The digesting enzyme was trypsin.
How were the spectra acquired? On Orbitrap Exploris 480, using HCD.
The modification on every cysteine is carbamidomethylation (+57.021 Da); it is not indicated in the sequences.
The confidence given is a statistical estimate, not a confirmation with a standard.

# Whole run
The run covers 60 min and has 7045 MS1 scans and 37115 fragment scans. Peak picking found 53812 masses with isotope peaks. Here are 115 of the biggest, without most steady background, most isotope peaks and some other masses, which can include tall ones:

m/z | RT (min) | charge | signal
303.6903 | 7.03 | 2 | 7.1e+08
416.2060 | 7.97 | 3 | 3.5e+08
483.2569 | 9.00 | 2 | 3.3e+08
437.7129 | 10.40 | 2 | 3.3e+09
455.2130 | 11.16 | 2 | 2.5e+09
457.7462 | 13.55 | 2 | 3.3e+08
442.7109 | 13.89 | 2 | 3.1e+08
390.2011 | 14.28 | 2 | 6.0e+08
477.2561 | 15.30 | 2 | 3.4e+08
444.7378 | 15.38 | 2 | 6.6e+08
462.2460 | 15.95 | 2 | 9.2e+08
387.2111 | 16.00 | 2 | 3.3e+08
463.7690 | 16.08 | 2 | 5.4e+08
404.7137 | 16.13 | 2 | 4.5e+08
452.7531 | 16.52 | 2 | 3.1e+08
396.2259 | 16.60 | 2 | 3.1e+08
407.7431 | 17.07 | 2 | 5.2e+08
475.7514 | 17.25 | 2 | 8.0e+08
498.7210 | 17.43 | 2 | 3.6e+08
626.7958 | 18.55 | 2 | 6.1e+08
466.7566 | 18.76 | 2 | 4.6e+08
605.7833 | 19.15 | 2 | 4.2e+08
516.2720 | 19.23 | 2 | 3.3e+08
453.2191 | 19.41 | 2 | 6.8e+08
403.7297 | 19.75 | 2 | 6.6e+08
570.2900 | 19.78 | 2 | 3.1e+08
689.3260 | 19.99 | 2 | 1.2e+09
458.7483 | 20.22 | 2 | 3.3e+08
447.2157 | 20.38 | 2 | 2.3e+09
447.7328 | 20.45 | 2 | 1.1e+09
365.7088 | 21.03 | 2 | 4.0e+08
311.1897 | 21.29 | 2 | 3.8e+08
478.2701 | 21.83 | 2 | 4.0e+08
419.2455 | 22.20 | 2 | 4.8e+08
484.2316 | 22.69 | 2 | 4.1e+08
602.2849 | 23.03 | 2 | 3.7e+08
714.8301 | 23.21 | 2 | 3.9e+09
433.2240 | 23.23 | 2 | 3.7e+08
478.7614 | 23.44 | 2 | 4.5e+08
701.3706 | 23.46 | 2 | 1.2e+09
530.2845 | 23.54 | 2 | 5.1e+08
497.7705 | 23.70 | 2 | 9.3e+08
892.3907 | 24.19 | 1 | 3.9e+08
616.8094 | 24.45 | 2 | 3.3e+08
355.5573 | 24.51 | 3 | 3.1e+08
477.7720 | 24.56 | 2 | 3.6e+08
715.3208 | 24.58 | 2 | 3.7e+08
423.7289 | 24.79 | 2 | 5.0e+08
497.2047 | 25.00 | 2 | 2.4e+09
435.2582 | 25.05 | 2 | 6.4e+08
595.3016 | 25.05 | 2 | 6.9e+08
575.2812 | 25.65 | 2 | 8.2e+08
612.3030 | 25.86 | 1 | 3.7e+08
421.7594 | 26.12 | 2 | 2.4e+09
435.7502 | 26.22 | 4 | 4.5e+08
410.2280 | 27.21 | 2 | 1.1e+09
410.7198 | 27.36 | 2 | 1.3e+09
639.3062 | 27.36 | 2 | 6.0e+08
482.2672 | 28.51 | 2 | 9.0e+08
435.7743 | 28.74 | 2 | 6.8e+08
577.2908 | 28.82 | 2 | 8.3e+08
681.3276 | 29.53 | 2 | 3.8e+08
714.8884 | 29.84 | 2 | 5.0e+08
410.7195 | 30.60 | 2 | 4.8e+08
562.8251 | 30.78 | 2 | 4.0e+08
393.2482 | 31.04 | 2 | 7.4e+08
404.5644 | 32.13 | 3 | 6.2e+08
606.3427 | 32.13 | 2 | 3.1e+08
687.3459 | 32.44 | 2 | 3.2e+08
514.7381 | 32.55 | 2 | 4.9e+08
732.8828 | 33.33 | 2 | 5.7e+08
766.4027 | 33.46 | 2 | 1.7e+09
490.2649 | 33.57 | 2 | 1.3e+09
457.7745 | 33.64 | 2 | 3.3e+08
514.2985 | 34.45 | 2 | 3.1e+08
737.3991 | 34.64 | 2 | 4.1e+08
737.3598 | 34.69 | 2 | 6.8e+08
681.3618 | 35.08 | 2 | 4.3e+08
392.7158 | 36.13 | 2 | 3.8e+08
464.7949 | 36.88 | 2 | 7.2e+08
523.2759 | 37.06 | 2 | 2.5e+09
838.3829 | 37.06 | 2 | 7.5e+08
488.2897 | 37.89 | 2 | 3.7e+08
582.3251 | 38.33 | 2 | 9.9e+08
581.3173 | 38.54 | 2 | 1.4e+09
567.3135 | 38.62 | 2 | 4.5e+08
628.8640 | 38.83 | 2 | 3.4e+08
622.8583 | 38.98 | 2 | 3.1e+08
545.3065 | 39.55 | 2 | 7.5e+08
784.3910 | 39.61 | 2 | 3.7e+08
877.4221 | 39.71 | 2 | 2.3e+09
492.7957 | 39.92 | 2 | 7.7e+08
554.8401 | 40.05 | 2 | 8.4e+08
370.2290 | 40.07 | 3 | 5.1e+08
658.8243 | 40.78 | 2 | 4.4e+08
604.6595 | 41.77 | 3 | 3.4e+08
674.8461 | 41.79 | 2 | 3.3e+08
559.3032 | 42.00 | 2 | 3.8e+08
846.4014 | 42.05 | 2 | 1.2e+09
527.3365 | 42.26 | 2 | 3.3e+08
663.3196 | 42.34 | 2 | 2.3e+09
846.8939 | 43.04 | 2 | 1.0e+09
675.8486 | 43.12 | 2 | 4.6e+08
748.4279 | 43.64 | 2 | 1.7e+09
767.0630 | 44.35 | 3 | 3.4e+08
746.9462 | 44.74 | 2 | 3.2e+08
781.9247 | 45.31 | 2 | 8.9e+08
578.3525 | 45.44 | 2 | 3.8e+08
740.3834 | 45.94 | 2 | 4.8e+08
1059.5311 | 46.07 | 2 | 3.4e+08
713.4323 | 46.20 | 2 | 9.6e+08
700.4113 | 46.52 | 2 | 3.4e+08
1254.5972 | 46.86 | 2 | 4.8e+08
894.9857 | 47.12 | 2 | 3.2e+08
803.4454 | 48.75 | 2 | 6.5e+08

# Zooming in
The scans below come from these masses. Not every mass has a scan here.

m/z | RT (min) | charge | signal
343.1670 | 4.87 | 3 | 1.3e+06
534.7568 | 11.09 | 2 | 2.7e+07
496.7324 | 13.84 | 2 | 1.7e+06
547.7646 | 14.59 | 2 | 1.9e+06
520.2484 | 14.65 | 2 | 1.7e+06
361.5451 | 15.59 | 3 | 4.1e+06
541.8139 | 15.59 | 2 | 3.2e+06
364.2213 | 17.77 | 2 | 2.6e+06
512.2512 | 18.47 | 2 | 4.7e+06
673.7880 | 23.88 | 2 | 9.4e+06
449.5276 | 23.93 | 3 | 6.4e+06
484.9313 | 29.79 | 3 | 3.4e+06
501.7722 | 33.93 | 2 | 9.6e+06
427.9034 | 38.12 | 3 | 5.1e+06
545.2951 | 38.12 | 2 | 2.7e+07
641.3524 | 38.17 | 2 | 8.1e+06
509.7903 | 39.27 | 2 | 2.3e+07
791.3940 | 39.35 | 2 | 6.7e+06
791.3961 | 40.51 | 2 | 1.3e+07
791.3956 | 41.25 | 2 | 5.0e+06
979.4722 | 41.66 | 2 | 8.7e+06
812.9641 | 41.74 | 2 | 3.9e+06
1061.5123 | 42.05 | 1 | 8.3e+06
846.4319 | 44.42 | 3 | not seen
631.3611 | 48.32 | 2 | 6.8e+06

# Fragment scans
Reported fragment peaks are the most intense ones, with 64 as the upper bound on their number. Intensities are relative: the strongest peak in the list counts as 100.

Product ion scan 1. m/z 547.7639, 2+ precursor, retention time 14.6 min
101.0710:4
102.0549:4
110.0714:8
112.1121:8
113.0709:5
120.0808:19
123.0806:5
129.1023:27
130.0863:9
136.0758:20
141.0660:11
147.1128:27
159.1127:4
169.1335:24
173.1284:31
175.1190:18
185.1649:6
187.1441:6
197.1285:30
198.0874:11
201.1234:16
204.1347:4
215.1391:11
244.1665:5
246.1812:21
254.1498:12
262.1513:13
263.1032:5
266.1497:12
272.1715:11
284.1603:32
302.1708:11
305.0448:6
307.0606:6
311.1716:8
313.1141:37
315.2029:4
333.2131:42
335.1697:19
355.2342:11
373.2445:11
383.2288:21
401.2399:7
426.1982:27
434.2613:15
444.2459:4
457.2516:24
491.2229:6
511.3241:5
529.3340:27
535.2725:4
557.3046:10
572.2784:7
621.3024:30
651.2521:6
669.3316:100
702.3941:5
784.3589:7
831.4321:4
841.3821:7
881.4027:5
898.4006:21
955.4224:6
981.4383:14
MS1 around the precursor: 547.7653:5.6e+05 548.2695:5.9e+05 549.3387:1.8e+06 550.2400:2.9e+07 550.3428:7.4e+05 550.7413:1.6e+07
Annotated peaks: 175.12 = y1 +R, 272.17 = y2 +P, 457.25 = y4 +AN, 572.28 = y5 +D, 669.33 = y6 +P, 335.17 = y6++, 784.36 = y7 +D, 841.38 = y8 +G, 898.40 = y9 +G, 955.42 = y10 +G, 197.13 = b2 +[Delta:H(2)C(2)]-LG, 254.15 = b3 +G, 311.17 = b4 +G, 426.20 = b5 +D, 112.11 = a1, 169.13 = a2
Candidate sequences:
1. [Delta:H(2)C(2)]-LGGGDPDANPR (favoured, 75%)

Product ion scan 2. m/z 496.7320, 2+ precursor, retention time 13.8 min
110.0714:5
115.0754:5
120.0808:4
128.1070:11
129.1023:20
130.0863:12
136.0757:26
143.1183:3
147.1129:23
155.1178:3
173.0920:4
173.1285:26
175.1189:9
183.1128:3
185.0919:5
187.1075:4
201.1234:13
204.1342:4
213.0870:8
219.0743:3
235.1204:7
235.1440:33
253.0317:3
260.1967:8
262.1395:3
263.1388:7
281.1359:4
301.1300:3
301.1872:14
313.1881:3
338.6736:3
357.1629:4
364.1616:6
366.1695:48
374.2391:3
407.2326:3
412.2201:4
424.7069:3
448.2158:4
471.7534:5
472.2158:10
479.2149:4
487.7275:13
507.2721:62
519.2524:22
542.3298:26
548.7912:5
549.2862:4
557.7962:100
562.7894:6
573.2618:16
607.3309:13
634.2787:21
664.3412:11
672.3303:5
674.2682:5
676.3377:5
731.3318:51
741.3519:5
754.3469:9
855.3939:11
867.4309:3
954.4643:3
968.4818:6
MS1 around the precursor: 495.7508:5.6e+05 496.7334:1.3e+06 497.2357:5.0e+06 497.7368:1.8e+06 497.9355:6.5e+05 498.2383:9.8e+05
Annotated peaks: -
Candidate sequences: no reliable match

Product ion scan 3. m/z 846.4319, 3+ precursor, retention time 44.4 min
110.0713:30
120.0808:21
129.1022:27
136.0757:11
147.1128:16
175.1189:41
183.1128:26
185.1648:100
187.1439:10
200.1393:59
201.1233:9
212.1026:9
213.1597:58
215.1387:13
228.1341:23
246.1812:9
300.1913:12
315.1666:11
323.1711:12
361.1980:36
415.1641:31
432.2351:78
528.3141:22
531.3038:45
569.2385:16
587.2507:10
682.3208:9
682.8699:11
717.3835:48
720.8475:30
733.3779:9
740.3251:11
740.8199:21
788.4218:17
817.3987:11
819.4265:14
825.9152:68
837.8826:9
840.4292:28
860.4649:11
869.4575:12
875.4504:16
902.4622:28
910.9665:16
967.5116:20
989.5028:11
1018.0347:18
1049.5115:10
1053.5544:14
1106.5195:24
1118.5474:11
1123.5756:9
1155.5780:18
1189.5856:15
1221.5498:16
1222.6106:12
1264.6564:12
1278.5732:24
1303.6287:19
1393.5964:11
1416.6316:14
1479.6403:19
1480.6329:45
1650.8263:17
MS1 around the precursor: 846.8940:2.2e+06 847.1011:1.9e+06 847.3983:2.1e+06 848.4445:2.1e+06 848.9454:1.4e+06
Annotated peaks: 147.11 = y1 +K, 246.18 = y2 +V, 528.31 = y5 +PNA, 860.46 = y8 +AFN, 989.50 = y9 +E, 1118.55 = y10 +E, 1189.59 = y11 +A, 1303.63 = y12 +N, 720.85 = y13++ +H, 1650.83 = y15 +PI, 825.92 = y15++, 875.45 = y16++ +V, 910.97 = y17++ +A, 967.51 = y18++ +L, 1018.03 = y19++ +T, 1053.55 = y20++ +A, 1155.58 = y22++ +GM[Oxidation], 228.13 = b2 +QV, 129.10 = y1-H2O, 300.19 = y3-NH3, 817.40 = y15-NH3++, 902.46 = y17-NH3++, 1123.58 = y22-CH4SO++, 415.16 = b4-NH3, 587.25 = b6-NH3, 869.46 = b9-H2O, 200.14 = a2, 840.43 = precursor-H2O+++, 187.14 = TL-CO internal, 212.10 = NP internal, 215.14 = TL internal, 110.07 = imm. H, 120.08 = imm. F
Candidate sequences:
1. QVGM[Oxidation]ATLAVPIHNAEEAFNPNAVK (secure, 99%)

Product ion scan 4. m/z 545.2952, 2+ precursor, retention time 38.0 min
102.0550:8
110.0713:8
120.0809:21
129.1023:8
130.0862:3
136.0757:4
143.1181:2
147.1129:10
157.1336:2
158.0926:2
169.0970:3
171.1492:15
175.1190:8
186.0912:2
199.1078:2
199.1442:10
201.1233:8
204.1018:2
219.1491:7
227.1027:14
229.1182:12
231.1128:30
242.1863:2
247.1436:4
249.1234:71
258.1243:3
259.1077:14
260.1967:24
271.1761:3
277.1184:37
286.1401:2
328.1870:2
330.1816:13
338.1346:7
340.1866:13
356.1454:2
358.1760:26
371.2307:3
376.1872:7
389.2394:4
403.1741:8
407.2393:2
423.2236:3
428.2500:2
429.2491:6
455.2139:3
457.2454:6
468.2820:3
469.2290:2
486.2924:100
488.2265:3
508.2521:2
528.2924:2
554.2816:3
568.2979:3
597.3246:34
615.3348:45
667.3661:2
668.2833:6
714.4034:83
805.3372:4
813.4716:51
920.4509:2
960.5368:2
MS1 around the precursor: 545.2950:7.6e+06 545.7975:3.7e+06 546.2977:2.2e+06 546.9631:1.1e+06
Annotated peaks: 147.11 = y1 +K, 260.20 = y2 +L, 389.24 = y3 +E, 486.29 = y4 +P, 615.33 = y5 +E, 714.40 = y6 +V, 813.47 = y7 +V, 407.24 = y7++, 960.54 = y8 +F, 277.12 = b2 +EF, 376.19 = b3 +V, 129.10 = y1-H2O, 130.09 = y1-NH3, 242.19 = y2-H2O, 371.23 = y3-H2O, 468.28 = y4-H2O, 597.32 = y5-H2O, 259.11 = b2-H2O, 358.18 = b3-H2O, 457.25 = b4-H2O, 102.06 = a1, 249.12 = a2, 171.15 = VV-CO internal, 199.11 = EP-CO internal, 199.14 = VV internal, 201.12 = VE-CO internal, 219.15 = FV-CO internal, 227.10 = EP internal, 229.12 = VE internal, 247.14 = FV internal, 328.19 = VVE internal, 338.13 = EPE-H2O internal, 340.19 = PEL internal, 356.15 = EPE internal, 455.21 = VEPE internal, 469.23 = EPEL internal, 120.08 = imm. F
Candidate sequences:
1. EFVVEPELK (secure, 99%)

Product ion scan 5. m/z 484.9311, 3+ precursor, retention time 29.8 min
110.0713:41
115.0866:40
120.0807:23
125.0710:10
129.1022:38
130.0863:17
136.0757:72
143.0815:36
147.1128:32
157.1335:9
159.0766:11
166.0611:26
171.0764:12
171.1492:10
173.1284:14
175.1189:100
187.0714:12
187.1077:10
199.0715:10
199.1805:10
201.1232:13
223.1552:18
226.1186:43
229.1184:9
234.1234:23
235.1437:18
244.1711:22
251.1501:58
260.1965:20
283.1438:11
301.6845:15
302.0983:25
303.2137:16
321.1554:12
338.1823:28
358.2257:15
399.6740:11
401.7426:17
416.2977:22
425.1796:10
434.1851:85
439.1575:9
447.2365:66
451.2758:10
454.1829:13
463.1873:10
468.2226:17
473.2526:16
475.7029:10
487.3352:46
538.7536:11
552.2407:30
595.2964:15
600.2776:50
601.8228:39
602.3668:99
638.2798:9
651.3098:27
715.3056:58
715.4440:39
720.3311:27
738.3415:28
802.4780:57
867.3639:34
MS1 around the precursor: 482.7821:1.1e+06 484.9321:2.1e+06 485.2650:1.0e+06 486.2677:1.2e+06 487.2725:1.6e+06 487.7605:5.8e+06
Annotated peaks: 175.12 = y1 +R, 303.21 = y2 +K, 416.30 = y3 +L, 487.34 = y4 +A, 244.17 = y4++, 602.37 = y5 +D, 301.68 = y5++, 715.44 = y6 +L, 358.23 = y6++, 802.48 = y7 +S, 401.74 = y7++, 451.28 = y8++ +V, 601.82 = y11++ +GED, 447.24 = y12+++ +H, 251.15 = b2 +LH, 552.24 = b5 +GED, 651.31 = b6 +V, 738.34 = b7 +S, 720.33 = b7-H2O, 223.16 = a2, 159.08 = GE-CO internal, 173.13 = SL-CO internal, 187.07 = GE internal, 187.11 = VS internal, 201.12 = SL internal, 229.12 = LD internal, 302.10 = GED internal, 439.16 = HGED internal, 110.07 = imm. H
Candidate sequences:
1. LHGEDVSLDALKR (secure, 99%)

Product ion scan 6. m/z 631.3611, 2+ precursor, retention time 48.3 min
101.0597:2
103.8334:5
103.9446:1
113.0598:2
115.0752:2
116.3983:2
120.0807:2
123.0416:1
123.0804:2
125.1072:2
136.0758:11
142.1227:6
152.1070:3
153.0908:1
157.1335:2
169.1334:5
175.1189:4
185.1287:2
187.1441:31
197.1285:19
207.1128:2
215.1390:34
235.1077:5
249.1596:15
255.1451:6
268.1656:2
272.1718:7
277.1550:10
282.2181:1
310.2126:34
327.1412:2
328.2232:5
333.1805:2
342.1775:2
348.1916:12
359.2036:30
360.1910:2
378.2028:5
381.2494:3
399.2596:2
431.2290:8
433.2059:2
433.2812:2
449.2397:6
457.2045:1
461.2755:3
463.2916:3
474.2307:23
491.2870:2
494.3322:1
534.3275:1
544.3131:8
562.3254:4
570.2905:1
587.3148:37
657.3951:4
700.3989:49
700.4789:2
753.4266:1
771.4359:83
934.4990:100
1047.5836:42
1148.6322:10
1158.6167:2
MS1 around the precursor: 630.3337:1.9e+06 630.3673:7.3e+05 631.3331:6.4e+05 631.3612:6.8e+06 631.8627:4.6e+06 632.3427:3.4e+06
Annotated peaks: 175.12 = y1 +R, 272.17 = y2 +P, 359.20 = y3 +S, 474.23 = y4 +D, 587.31 = y5 +L, 700.40 = y6 +L, 771.44 = y7 +A, 934.50 = y8 +Y, 1047.58 = y9 +I, 1148.63 = y10 +T, 215.14 = b2 +LT, 328.22 = b3 +I, 491.29 = b4 +Y, 562.33 = b5 +A, 255.15 = y2-NH3, 342.18 = y3-NH3, 457.20 = y4-NH3, 570.29 = y5-NH3, 753.43 = y7-H2O, 197.13 = b2-H2O, 310.21 = b3-H2O, 544.31 = b5-H2O, 657.40 = b6-H2O, 187.14 = a2, 463.29 = a4, 534.33 = a5, 157.13 = AL-CO internal, 185.13 = AL internal, 207.11 = YA-CO internal, 235.11 = YA internal, 249.16 = IY-CO internal, 277.16 = IY internal, 348.19 = IYA internal, 360.19 = TIY-H2O internal, 378.20 = TIY internal, 449.24 = TIYA internal, 461.28 = IYAL internal, 136.08 = imm. Y
Candidate sequences:
1. LTIYALLDSPR (secure, 99%)

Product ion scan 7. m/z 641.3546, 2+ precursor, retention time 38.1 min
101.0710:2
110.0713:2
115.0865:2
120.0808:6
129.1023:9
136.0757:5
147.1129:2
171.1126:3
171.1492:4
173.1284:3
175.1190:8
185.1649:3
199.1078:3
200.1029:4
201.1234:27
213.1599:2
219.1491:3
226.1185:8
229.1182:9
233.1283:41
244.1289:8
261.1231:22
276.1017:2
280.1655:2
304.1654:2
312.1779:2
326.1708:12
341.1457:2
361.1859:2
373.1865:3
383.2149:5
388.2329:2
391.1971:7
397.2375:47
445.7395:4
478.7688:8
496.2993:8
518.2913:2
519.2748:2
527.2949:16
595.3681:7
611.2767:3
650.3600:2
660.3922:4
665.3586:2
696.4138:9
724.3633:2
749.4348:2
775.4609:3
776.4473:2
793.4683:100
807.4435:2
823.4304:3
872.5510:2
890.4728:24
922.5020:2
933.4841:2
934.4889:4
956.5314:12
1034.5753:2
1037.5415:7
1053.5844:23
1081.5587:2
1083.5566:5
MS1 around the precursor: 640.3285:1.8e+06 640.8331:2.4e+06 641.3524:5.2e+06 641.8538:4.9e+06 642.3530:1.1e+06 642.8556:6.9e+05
Annotated peaks: 175.12 = y1 +R, 312.18 = y2 +H, 383.21 = y3 +A, 496.30 = y4 +I, 595.37 = y5 +V, 696.41 = y6 +T, 793.47 = y7 +P, 397.24 = y7++, 956.53 = y8 +Y, 478.77 = y8++, 1053.58 = y9 +P, 527.29 = y9++, 229.12 = b2 +DL, 326.17 = b3 +P, 775.46 = y7-H2O, 776.45 = y7-NH3, 388.23 = y7-H2O++, 518.29 = y9-H2O++, 201.12 = a2, 171.11 = PT-CO internal, 185.16 = VI-CO internal, 199.11 = PT internal, 213.16 = VI internal, 233.13 = PY-CO internal, 261.12 = PY internal, 110.07 = imm. H, 136.08 = imm. Y
Candidate sequences:
1. DLPYPTVIAHR (probable, 90%)

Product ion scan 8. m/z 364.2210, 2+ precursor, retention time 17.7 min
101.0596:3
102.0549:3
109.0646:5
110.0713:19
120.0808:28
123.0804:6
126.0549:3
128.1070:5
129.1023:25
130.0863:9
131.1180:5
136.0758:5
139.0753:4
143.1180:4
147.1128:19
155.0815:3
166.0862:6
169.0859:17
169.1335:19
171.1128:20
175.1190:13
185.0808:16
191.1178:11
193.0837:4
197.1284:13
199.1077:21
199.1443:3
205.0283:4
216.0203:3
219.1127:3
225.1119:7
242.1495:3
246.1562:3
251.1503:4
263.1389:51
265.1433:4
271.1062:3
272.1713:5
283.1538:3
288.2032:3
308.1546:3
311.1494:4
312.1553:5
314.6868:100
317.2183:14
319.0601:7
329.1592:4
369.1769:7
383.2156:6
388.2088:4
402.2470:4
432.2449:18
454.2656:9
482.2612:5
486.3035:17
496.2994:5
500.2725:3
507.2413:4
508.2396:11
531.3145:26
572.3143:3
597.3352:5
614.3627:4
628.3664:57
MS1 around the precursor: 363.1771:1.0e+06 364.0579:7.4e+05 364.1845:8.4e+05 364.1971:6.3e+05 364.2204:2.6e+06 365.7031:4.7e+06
Annotated peaks: 147.11 = y1 +K, 317.22 = y3 +GL, 432.24 = y4 +D, 531.31 = y5 +V, 628.37 = y6 +P, 314.69 = y6++, 197.13 = b2 +VP, 129.10 = y1-H2O, 130.09 = y1-NH3, 169.13 = a2, 312.16 = PVD internal, 369.18 = PVDG internal, 482.26 = PVDGL internal
Candidate sequences:
1. VPVDGLK (probable, 95%)

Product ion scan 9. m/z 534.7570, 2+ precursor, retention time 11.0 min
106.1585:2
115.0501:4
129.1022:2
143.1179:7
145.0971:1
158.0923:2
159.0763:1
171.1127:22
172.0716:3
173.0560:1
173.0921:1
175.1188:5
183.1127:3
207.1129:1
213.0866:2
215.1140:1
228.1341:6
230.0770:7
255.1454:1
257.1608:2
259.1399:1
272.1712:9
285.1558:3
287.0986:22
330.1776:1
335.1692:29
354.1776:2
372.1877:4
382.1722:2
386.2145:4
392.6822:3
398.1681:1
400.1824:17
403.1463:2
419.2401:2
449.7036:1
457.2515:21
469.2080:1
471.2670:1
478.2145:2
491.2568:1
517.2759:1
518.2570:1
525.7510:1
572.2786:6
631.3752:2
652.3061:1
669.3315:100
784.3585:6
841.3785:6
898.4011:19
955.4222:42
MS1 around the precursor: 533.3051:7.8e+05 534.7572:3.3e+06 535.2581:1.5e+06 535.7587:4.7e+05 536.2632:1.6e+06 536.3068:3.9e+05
Annotated peaks: 175.12 = y1 +R, 272.17 = y2 +P, 386.21 = y3 +N, 457.25 = y4 +A, 572.28 = y5 +D, 669.33 = y6 +P, 335.17 = y6++, 784.36 = y7 +D, 392.68 = y7++, 841.38 = y8 +G, 898.40 = y9 +G, 449.70 = y9++, 955.42 = y10 +G, 478.21 = y10++, 171.11 = b2 +LG, 228.13 = b3 +G, 285.16 = b4 +G, 400.18 = b5 +D, 158.09 = y1-NH3, 255.15 = y2-NH3, 652.31 = y6-NH3, 469.21 = y10-H2O++, 382.17 = b5-H2O, 143.12 = a2, 257.16 = a4, 372.19 = a5, 525.75 = precursor-H2O++, 115.05 = GG internal, 172.07 = GGG internal, 173.06 = GD internal, 213.09 = DP internal, 230.08 = GGD internal, 287.10 = GGGD internal, 398.17 = PDAN internal
Candidate sequences:
1. LGGGDPDANPR (secure, 99%)

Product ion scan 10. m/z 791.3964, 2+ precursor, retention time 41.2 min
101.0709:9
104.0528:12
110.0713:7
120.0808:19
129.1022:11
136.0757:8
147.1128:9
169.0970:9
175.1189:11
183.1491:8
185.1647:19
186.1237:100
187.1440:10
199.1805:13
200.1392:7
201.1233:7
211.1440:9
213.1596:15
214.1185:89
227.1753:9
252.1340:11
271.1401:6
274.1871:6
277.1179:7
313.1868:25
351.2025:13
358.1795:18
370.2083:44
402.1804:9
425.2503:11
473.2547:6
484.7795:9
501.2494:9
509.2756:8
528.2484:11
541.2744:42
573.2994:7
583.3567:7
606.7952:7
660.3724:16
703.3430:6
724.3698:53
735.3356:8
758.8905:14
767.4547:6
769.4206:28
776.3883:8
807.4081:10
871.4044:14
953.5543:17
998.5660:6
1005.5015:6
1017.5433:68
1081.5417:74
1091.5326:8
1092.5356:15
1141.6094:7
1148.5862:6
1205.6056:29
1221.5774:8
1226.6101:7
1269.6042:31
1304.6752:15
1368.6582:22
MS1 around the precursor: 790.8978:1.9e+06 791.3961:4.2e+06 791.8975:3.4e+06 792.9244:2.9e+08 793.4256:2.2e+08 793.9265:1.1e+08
Annotated peaks: 147.11 = y1 +K, 528.25 = y4 +YM[Oxidation]A, 724.37 = y6 +PV, 871.40 = y7 +M[Oxidation], 1081.54 = y9 +PL, 541.27 = y9++, 606.80 = y10++ +M, 1269.60 = y11 +G, 214.12 = b2 +NV, 313.19 = b3 +V, 370.21 = b4 +G, 501.25 = b5 +M, 129.10 = y1-H2O, 200.14 = y2-H2O, 201.12 = y2-NH3, 660.37 = y6-CH4SO, 807.41 = y7-CH4SO, 1017.54 = y9-CH4SO, 509.28 = y9-CH4SO++, 1148.59 = y10-CH4SO, 1205.61 = y11-CH4SO, 1304.68 = y12-CH4SO, 186.12 = a2, 473.25 = a5, 183.15 = PL-CO internal, 211.14 = PL internal, 358.18 = PLM[Oxidation] internal, 104.05 = imm. M, 136.08 = imm. Y
Candidate sequences:
1. NVVGMPLM[Oxidation]PVYM[Oxidation]AK (secure, 99%)

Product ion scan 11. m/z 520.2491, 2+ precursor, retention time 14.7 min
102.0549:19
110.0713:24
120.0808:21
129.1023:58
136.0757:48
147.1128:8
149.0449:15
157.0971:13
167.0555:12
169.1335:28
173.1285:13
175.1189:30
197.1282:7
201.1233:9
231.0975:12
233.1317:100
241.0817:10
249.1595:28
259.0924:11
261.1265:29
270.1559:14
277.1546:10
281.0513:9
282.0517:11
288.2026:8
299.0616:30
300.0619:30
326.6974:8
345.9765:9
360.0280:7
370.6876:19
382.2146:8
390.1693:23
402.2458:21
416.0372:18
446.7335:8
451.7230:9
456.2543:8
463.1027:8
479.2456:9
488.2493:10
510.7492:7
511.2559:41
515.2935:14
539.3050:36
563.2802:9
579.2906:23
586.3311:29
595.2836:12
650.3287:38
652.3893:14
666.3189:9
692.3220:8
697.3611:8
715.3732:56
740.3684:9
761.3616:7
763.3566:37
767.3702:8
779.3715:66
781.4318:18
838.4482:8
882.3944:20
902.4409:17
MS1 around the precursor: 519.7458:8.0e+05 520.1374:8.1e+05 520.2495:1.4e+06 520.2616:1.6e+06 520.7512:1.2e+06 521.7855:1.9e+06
Annotated peaks: 175.12 = y1 +R, 579.29 = y5, 650.33 = y6 +A, 779.37 = y7 +E, 446.73 = y8++ +I, 261.13 = b2 +M[Oxidation]I, 390.17 = b3 +E, 515.29 = y5-CH4SO, 586.33 = y6-CH4SO, 715.37 = y7-CH4SO, 761.36 = y7-H2O, 197.13 = b2-CH4SO, 233.13 = a2, 488.25 = precursor-CH4SO++, 102.05 = imm. E
Candidate sequences:
1. M[Oxidation]IEAGTVM[Oxidation]R (secure, 99%)

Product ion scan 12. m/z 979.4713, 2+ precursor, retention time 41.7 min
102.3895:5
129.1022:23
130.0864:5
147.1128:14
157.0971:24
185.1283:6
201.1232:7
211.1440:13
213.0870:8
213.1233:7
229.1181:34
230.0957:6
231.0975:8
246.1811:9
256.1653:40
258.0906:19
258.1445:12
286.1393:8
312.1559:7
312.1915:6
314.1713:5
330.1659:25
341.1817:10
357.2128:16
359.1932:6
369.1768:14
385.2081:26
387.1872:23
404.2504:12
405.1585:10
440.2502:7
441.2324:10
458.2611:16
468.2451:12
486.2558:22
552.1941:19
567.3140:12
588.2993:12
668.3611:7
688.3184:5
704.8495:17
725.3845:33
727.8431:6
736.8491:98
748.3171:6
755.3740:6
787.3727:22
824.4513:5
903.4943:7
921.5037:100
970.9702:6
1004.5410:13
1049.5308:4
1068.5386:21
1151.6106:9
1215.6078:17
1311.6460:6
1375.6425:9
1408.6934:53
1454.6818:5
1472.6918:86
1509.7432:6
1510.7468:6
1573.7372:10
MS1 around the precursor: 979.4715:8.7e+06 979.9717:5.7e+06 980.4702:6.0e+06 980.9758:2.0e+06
Annotated peaks: 147.11 = y1 +K, 246.18 = y2 +V, 404.25 = y4 +GT, 567.31 = y5 +Y, 668.36 = y6 +T, 725.38 = y7 +G, 824.45 = y8 +V, 921.50 = y9 +P, 1068.54 = y10 +M[Oxidation], 1215.61 = y11 +F, 1375.64 = y12 +C, 688.32 = y12++, 1472.69 = y13 +P, 736.85 = y13++, 1573.74 = y14 +T, 787.37 = y14++, 157.10 = b2 +GV, 256.17 = b3 +V, 385.21 = b4 +E, 486.26 = b5 +T, 130.09 = y1-NH3, 903.49 = y9-H2O, 1004.54 = y10-CH4SO, 1151.61 = y11-CH4SO, 1311.65 = y12-CH4SO, 1408.69 = y13-CH4SO, 1454.68 = y13-H2O, 704.85 = y13-CH4SO++, 727.84 = y13-H2O++, 1509.74 = y14-CH4SO, 755.37 = y14-CH4SO++, 468.25 = b5-H2O, 129.10 = a2, 357.21 = a4, 458.26 = a5, 201.12 = TV internal, 213.09 = ET-H2O internal, 229.12 = VE internal, 230.10 = PC-CO internal, 231.10 = ET internal, 258.09 = PC internal, 258.14 = VGT internal, 312.16 = VET-H2O internal, 330.17 = VET internal, 405.16 = PCF internal, 552.19 = PCFM[Oxidation] internal, 748.32 = PCFM[Oxidation]PV internal, 1510.75 = y14-CH4SO iso1
Candidate sequences:
1. GVVETPCFM[Oxidation]PVGTYGTVK (secure, 99%)

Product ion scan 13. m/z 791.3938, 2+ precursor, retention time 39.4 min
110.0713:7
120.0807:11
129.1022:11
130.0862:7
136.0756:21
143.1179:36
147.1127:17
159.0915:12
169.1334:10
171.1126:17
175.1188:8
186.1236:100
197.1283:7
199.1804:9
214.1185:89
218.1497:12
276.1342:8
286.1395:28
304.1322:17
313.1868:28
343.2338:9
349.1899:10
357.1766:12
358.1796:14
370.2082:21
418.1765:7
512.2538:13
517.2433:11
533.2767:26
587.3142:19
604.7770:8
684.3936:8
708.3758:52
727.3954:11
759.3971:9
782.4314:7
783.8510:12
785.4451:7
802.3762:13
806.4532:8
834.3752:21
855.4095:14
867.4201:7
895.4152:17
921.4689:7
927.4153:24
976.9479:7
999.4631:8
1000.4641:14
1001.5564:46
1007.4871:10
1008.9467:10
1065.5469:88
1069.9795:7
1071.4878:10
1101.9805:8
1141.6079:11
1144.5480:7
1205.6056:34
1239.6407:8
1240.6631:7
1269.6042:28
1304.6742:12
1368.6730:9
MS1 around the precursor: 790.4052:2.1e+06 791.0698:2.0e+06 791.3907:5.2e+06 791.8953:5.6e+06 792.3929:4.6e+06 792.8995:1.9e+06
The same precursor as scan 10, but 2 min earlier. A modification may sit on another residue here, which would move the fragments between the two sites. The peaks in common include scan 10's b2, b3, b4, y1 and y11.
Annotated peaks: 147.11 = y1 +K, 218.15 = y2 +A, 349.19 = y3 +M, 512.25 = y4 +Y, 708.38 = y6 +PV, 855.41 = y7 +M[Oxidation], 1065.55 = y9 +PL, 533.28 = y9++, 1269.60 = y11 +GM[Oxidation], 1368.67 = y12 +V, 214.12 = b2 +NV, 313.19 = b3 +V, 370.21 = b4 +G, 517.24 = b5 +M[Oxidation], 129.10 = y1-H2O, 130.09 = y1-NH3, 1205.61 = y11-CH4SO, 1304.67 = y12-CH4SO, 186.12 = a2, 759.40 = precursor-CH4SO++, 169.13 = PV-CO internal, 197.13 = PV internal, 304.13 = VGM[Oxidation] internal, 358.18 = M[Oxidation]PL internal, 136.08 = imm. Y
Candidate sequences:
1. NVVGM[Oxidation]PLM[Oxidation]PVYMAK (secure, 99%)

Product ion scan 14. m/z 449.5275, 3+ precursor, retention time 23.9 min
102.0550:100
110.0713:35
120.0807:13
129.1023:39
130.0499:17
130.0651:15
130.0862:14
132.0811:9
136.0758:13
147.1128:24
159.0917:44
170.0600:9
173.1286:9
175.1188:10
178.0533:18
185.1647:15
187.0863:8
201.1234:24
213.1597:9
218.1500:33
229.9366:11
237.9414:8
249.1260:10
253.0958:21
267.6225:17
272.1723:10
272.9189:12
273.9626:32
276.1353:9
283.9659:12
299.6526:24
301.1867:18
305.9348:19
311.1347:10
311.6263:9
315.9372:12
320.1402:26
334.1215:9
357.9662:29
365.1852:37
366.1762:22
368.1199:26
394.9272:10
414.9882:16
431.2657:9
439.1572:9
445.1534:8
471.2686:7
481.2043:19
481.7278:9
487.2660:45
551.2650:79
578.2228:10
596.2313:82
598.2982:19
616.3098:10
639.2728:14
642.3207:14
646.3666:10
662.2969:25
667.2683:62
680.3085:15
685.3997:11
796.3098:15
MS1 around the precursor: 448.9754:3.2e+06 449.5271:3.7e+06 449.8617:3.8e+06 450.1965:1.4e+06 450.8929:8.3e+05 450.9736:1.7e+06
Annotated peaks: 147.11 = y1 +K, 218.15 = y2 +A, 365.19 = y3 +M[Oxidation], 551.27 = y4 +W, 276.14 = y4++, 680.31 = y5 +E, 366.18 = b3 +DLH, 481.20 = b4 +D, 596.23 = b5 +D, 667.27 = b6 +A, 796.31 = b7 +E, 129.10 = y1-H2O, 130.09 = y1-NH3, 301.19 = y3-CH4SO, 487.27 = y4-CH4SO, 267.62 = y4-NH3++, 616.31 = y5-CH4SO, 662.30 = y5-H2O, 578.22 = b5-H2O, 201.12 = a2, 639.27 = a6, 334.12 = WM[Oxidation] internal, 368.12 = HDD internal, 439.16 = HDDA internal, 102.06 = imm. E, 110.07 = imm. H, 159.09 = imm. W
Candidate sequences:
1. DLHDDAEWM[Oxidation]AK (secure, 99%)

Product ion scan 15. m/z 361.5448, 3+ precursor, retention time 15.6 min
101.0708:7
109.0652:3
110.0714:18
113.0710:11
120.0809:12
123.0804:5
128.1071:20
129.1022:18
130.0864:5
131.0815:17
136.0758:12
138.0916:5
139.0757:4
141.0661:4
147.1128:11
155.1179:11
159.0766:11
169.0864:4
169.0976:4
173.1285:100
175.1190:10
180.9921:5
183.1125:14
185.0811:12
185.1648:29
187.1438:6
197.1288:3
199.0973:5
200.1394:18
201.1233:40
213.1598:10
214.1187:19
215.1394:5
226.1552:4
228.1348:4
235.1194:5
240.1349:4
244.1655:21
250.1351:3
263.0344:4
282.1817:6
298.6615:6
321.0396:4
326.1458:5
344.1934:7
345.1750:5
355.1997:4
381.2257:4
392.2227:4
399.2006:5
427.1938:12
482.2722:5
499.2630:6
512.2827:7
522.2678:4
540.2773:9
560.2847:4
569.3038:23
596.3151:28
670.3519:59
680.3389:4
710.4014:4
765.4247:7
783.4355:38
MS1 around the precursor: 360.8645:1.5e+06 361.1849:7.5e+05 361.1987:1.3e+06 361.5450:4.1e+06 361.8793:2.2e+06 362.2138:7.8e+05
Annotated peaks: 147.11 = y1 +K, 244.17 = y2 +P, 381.23 = y3 +H, 482.27 = y4 +T, 569.30 = y5 +S, 670.35 = y6 +T, 783.44 = y7 +L, 392.22 = y7++, 201.12 = b2 +VT, 129.10 = y1-H2O, 130.09 = y1-NH3, 226.16 = y2-H2O, 765.42 = y7-H2O, 183.11 = b2-H2O, 282.18 = b3-H2O, 173.13 = a2, 185.16 = VL-CO internal, 187.14 = LT-CO internal, 197.13 = LT-H2O internal, 213.16 = VL internal, 215.14 = LT internal, 235.12 = HP internal, 326.15 = STH internal, 427.19 = TSTH internal, 110.07 = imm. H
Candidate sequences:
1. VTVLTSTHPK (secure, 99%)

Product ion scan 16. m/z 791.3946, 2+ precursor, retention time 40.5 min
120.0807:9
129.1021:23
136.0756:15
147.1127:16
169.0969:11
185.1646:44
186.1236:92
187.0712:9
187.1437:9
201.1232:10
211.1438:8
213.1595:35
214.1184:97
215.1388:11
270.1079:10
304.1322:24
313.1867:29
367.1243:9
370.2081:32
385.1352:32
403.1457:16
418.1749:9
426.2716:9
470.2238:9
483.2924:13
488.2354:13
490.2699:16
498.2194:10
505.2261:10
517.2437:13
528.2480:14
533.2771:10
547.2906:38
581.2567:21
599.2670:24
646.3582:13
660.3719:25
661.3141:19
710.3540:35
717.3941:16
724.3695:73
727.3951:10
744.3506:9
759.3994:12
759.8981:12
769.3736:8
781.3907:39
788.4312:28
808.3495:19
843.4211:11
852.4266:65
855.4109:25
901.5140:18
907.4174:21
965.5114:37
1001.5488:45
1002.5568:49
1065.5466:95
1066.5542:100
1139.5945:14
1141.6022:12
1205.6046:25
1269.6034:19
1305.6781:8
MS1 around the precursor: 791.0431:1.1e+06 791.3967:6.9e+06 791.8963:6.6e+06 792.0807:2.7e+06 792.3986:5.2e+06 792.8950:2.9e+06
The same precursor as scan 13. A modification may sit on another residue here, which would move the fragments between the two sites. The peaks in common include scan 13's b3, b4, b5, y1, y7, y9, y9++ and y11.
Annotated peaks: 147.11 = y1 +K, 528.25 = y4 +YM[Oxidation]A, 724.37 = y6 +PV, 855.41 = y7 +M, 1065.55 = y9 +PL, 533.28 = y9++, 1269.60 = y11 +GM[Oxidation], 214.12 = b2 +NV, 313.19 = b3 +V, 370.21 = b4 +G, 517.24 = b5 +M[Oxidation], 129.10 = y1-H2O, 201.12 = y2-NH3, 660.37 = y6-CH4SO, 1001.55 = y9-CH4SO, 1205.60 = y11-CH4SO, 710.35 = b7-NH3, 186.12 = a2, 759.40 = precursor-CH4SO++, 304.13 = VGM[Oxidation] internal, 136.08 = imm. Y, 759.90 = precursor-CH4SO++ iso1, 1002.56 = y9-CH4SO iso1, 1066.55 = y9 iso1
Candidate sequences:
1. NVVGM[Oxidation]PLMPVYM[Oxidation]AK (secure, 99%)

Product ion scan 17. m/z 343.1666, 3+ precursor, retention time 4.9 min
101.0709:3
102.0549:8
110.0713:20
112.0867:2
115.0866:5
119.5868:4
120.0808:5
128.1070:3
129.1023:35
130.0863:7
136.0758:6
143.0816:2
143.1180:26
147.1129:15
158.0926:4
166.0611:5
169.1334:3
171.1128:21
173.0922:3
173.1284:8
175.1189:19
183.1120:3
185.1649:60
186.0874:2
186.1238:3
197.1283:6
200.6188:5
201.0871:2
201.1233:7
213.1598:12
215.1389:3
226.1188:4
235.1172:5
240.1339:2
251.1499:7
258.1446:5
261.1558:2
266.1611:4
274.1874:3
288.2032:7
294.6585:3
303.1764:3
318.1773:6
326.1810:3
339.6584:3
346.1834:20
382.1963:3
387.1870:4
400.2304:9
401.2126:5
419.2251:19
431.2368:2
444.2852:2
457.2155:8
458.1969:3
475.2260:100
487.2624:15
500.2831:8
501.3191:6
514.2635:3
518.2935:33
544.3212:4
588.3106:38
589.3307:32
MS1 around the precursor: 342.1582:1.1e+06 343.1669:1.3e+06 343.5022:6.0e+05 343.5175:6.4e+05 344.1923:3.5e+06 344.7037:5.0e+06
Annotated peaks: -
Candidate sequences: no reliable match

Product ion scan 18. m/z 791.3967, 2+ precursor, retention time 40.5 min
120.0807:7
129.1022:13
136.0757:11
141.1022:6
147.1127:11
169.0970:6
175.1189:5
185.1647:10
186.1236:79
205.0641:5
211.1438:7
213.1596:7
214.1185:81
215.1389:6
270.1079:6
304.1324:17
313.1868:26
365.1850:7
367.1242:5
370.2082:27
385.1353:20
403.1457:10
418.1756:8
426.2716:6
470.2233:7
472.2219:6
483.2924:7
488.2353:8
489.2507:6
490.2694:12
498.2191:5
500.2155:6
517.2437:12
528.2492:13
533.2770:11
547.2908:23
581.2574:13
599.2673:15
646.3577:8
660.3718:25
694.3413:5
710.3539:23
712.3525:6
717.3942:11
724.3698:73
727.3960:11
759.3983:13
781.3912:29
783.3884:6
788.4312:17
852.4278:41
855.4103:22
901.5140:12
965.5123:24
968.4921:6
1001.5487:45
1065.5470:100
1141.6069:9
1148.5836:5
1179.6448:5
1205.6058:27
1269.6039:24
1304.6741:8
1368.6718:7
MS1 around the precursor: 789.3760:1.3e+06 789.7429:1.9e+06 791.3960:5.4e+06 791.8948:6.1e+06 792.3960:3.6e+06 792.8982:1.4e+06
The same precursor as scan 10. A modification may sit on another residue here, which would move the fragments between the two sites. Shared peaks include scan 10's b2, b3, b4, y1, y4, y6 and y11.
Annotated peaks: 147.11 = y1 +K, 365.19 = y3 +M[Oxidation]A, 528.25 = y4 +Y, 724.37 = y6 +PV, 855.41 = y7 +M, 968.49 = y8 +L, 1065.55 = y9 +P, 533.28 = y9++, 1269.60 = y11 +GM[Oxidation], 1368.67 = y12 +V, 214.12 = b2 +NV, 313.19 = b3 +V, 370.21 = b4 +G, 517.24 = b5 +M[Oxidation], 129.10 = y1-H2O, 660.37 = y6-CH4SO, 1001.55 = y9-CH4SO, 1148.58 = y10-CH4SO, 1205.61 = y11-CH4SO, 1304.67 = y12-CH4SO, 500.22 = b5-NH3, 710.35 = b7-NH3, 186.12 = a2, 489.25 = a5, 759.40 = precursor-CH4SO++, 205.06 = GM[Oxidation] internal, 211.14 = PL internal, 304.13 = VGM[Oxidation] internal, 136.08 = imm. Y
Candidate sequences:
1. NVVGM[Oxidation]PLMPVYM[Oxidation]AK (secure, 99%)

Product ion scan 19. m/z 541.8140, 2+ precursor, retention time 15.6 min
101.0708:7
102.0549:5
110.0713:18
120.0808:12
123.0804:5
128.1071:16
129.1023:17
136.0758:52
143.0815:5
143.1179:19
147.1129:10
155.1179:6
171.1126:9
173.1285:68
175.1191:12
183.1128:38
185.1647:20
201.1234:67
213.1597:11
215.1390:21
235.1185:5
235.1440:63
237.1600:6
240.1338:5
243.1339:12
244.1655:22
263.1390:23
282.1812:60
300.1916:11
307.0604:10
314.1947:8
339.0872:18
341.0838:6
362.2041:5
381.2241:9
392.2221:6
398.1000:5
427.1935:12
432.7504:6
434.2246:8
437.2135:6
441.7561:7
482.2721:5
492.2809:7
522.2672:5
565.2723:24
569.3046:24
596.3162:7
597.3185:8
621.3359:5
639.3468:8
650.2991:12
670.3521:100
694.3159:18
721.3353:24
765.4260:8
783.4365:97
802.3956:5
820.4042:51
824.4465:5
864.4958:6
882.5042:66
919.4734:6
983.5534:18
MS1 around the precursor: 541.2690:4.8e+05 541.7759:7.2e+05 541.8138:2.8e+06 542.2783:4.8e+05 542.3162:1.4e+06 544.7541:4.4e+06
Same neutral mass as scan 15, in a different charge state and at about the same time. Recurring here: that scan's y1, y2, y3, y4, y5, y6, y7 and y7++.
Annotated peaks: 147.11 = y1 +K, 244.17 = y2 +P, 381.22 = y3 +H, 482.27 = y4 +T, 569.30 = y5 +S, 670.35 = y6 +T, 783.44 = y7 +L, 392.22 = y7++, 882.50 = y8 +V, 441.76 = y8++, 983.55 = y9 +T, 492.28 = y9++, 201.12 = b2 +VT, 300.19 = b3 +V, 129.10 = y1-H2O, 765.43 = y7-H2O, 864.50 = y8-H2O, 432.75 = y8-H2O++, 183.11 = b2-H2O, 282.18 = b3-H2O, 173.13 = a2, 185.16 = VL-CO internal, 213.16 = VL internal, 215.14 = LT internal, 235.12 = HP internal, 427.19 = TSTH internal, 110.07 = imm. H
Candidate sequences:
1. VTVLTSTHPK (secure, 99%)
Probable second peptide in the scan: YVVATDGTEK, 2+, precursor 541.77. Ions: 263.14 = b2, 434.22 = y4, 650.30 = y6, 721.34 = y7, 820.40 = y8, 919.47 = y9

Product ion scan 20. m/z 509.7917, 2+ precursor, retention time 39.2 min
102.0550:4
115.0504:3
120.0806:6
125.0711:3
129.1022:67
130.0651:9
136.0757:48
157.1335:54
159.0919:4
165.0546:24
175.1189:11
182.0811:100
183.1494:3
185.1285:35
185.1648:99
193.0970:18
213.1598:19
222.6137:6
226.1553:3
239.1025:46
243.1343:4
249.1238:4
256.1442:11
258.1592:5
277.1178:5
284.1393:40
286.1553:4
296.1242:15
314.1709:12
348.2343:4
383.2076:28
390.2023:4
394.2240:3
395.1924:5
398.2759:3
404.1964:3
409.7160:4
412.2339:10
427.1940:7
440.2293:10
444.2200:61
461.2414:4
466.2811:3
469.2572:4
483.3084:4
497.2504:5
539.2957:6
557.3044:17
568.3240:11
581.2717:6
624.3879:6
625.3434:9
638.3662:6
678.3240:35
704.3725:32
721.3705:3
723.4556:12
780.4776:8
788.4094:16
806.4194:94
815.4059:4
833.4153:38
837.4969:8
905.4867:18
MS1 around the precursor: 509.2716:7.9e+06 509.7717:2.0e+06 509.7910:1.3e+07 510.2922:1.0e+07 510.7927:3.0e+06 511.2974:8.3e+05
Annotated peaks: 182.08 = y1 +Y, 239.10 = y2 +G, 296.12 = y3 +G, 395.19 = y4 +V, 581.27 = y5 +W, 678.32 = y6 +P, 806.42 = y7 +K, 905.49 = y8 +V, 213.16 = b2 +LV, 624.39 = b5 +KPW, 723.46 = b6 +V, 780.48 = b7 +G, 837.50 = b8 +G, 185.16 = a2, 115.05 = GG internal, 226.16 = KP internal, 256.14 = PW-CO internal, 258.16 = WV-CO internal, 284.14 = PW internal, 286.16 = WV internal, 383.21 = PWV internal, 412.23 = KPW internal, 440.23 = PWVG internal, 497.25 = PWVGG internal, 136.08 = imm. Y, 159.09 = imm. W
Candidate sequences:
1. LVKPWVGGY (secure, 99%)

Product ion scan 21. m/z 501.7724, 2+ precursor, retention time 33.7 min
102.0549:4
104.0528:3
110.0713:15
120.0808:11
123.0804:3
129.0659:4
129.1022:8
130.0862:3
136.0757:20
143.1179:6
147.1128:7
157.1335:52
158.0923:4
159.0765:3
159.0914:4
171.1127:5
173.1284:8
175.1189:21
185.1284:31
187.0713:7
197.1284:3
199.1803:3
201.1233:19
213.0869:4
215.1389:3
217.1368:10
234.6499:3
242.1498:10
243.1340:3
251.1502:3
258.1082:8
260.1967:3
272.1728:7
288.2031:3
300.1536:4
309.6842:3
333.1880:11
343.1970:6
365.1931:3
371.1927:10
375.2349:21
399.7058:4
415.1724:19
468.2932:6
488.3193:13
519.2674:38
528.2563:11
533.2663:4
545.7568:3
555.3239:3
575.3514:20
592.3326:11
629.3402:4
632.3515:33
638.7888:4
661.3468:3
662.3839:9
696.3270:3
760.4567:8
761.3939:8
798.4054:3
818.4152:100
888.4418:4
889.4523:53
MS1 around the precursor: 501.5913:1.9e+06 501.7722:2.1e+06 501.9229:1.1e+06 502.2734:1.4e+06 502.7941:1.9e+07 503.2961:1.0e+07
Annotated peaks: 175.12 = y1 +R, 333.19 = y3 +SA, 519.27 = y4 +W, 632.35 = y5 +I, 761.39 = y6 +E, 818.42 = y7 +G, 889.45 = y8 +A, 185.13 = b2 +LA, 242.15 = b3 +G, 371.19 = b4 +E, 158.09 = y1-NH3, 157.13 = a2, 343.20 = a4, 129.07 = AG internal, 159.08 = SA internal, 187.07 = GE internal, 215.14 = EI-CO internal, 243.13 = EI internal, 258.11 = AGE internal, 300.15 = GEI internal, 102.05 = imm. E, 159.09 = imm. W
Candidate sequences:
1. LAGEIWSAR (secure, 99%)
Probable second peptide in the scan: YNHIPDTSSLSIR, 3+, precursor 501.59. Ions: 288.20 = y2, 375.23 = y3, 415.17 = b3, 488.32 = y4, 528.26 = b4, 575.35 = y5, 662.38 = y6

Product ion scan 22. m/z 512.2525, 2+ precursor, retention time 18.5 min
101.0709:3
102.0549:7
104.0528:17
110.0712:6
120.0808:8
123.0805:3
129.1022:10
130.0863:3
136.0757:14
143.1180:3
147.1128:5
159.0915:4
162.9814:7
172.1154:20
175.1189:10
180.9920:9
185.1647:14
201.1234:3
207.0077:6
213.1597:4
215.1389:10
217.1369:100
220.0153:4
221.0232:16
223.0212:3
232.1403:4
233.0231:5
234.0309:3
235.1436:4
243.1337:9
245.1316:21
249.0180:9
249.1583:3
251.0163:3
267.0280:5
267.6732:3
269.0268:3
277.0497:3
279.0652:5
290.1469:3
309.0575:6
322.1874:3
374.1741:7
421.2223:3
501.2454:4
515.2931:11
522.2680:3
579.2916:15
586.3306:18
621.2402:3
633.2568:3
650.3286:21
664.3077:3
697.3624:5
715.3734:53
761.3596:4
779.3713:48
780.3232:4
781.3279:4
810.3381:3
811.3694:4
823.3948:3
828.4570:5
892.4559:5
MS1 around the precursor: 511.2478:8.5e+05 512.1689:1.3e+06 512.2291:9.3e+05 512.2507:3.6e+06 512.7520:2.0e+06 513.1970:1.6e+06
Compared with scan 11, the neutral mass is about 15.99 Da lighter. Shared peaks include scan 11's y1, y5, y6 and y7. Shifted by that mass: that scan's b2 to 245.13, b3 to 374.17.
Annotated peaks: 175.12 = y1 +R, 421.22 = y3 +VM[Oxidation], 522.27 = y4 +T, 579.29 = y5 +G, 290.15 = y5++, 650.33 = y6 +A, 779.37 = y7 +E, 892.46 = y8 +I, 245.13 = b2 +MI, 374.17 = b3 +E, 515.29 = y5-CH4SO, 586.33 = y6-CH4SO, 715.37 = y7-CH4SO, 761.36 = y7-H2O, 828.46 = y8-CH4SO, 217.14 = a2, 201.12 = TV internal, 215.14 = IE-CO internal, 243.13 = IE internal, 102.05 = imm. E, 104.05 = imm. M
Candidate sequences:
1. MIEAGTVM[Oxidation]R (secure, 99%)

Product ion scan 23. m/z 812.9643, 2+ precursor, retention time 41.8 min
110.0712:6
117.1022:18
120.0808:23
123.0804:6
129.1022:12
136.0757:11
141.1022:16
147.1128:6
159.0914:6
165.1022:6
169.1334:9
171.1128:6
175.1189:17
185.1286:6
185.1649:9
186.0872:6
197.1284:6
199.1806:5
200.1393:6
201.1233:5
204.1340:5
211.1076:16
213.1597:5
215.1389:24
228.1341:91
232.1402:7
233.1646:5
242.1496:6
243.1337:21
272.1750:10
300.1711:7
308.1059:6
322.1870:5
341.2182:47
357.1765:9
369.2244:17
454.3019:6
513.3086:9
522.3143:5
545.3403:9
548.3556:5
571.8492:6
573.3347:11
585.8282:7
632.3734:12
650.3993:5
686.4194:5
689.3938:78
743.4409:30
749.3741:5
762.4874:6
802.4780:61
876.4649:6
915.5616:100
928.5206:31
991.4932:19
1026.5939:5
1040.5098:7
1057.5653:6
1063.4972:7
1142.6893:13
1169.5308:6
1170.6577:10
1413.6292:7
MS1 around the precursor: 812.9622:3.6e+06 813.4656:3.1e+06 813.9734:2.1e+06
Annotated peaks: -
Candidate sequences: none found

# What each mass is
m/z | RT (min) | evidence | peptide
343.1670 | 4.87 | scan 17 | unknown
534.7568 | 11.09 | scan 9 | LGGGDPDANPR
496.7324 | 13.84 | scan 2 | unknown
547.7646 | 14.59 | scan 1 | [Delta:H(2)C(2)]-LGGGDPDANPR (uncertain)
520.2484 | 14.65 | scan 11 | M[Oxidation]IEAGTVM[Oxidation]R
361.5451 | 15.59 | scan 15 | VTVLTSTHPK
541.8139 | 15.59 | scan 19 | VTVLTSTHPK
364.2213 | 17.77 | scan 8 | VPVDGLK
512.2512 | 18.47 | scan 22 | MIEAGTVM[Oxidation]R
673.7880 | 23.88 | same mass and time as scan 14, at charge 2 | DLHDDAEWM[Oxidation]AK
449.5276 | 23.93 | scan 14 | DLHDDAEWM[Oxidation]AK
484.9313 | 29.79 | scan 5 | LHGEDVSLDALKR
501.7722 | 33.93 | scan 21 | LAGEIWSAR
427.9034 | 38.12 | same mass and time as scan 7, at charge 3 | DLPYPTVIAHR
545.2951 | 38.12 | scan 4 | EFVVEPELK
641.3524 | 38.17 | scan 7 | DLPYPTVIAHR
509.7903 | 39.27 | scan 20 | LVKPWVGGY
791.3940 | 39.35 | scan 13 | NVVGM[Oxidation]PLM[Oxidation]PVYMAK
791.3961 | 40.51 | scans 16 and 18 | NVVGM[Oxidation]PLMPVYM[Oxidation]AK
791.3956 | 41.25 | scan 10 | NVVGMPLM[Oxidation]PVYM[Oxidation]AK
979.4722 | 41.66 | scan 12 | GVVETPCFM[Oxidation]PVGTYGTVK
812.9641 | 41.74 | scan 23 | unknown
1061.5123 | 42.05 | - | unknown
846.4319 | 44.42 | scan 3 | QVGM[Oxidation]ATLAVPIHNAEEAFNPNAVK
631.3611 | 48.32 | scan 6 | LTIYALLDSPR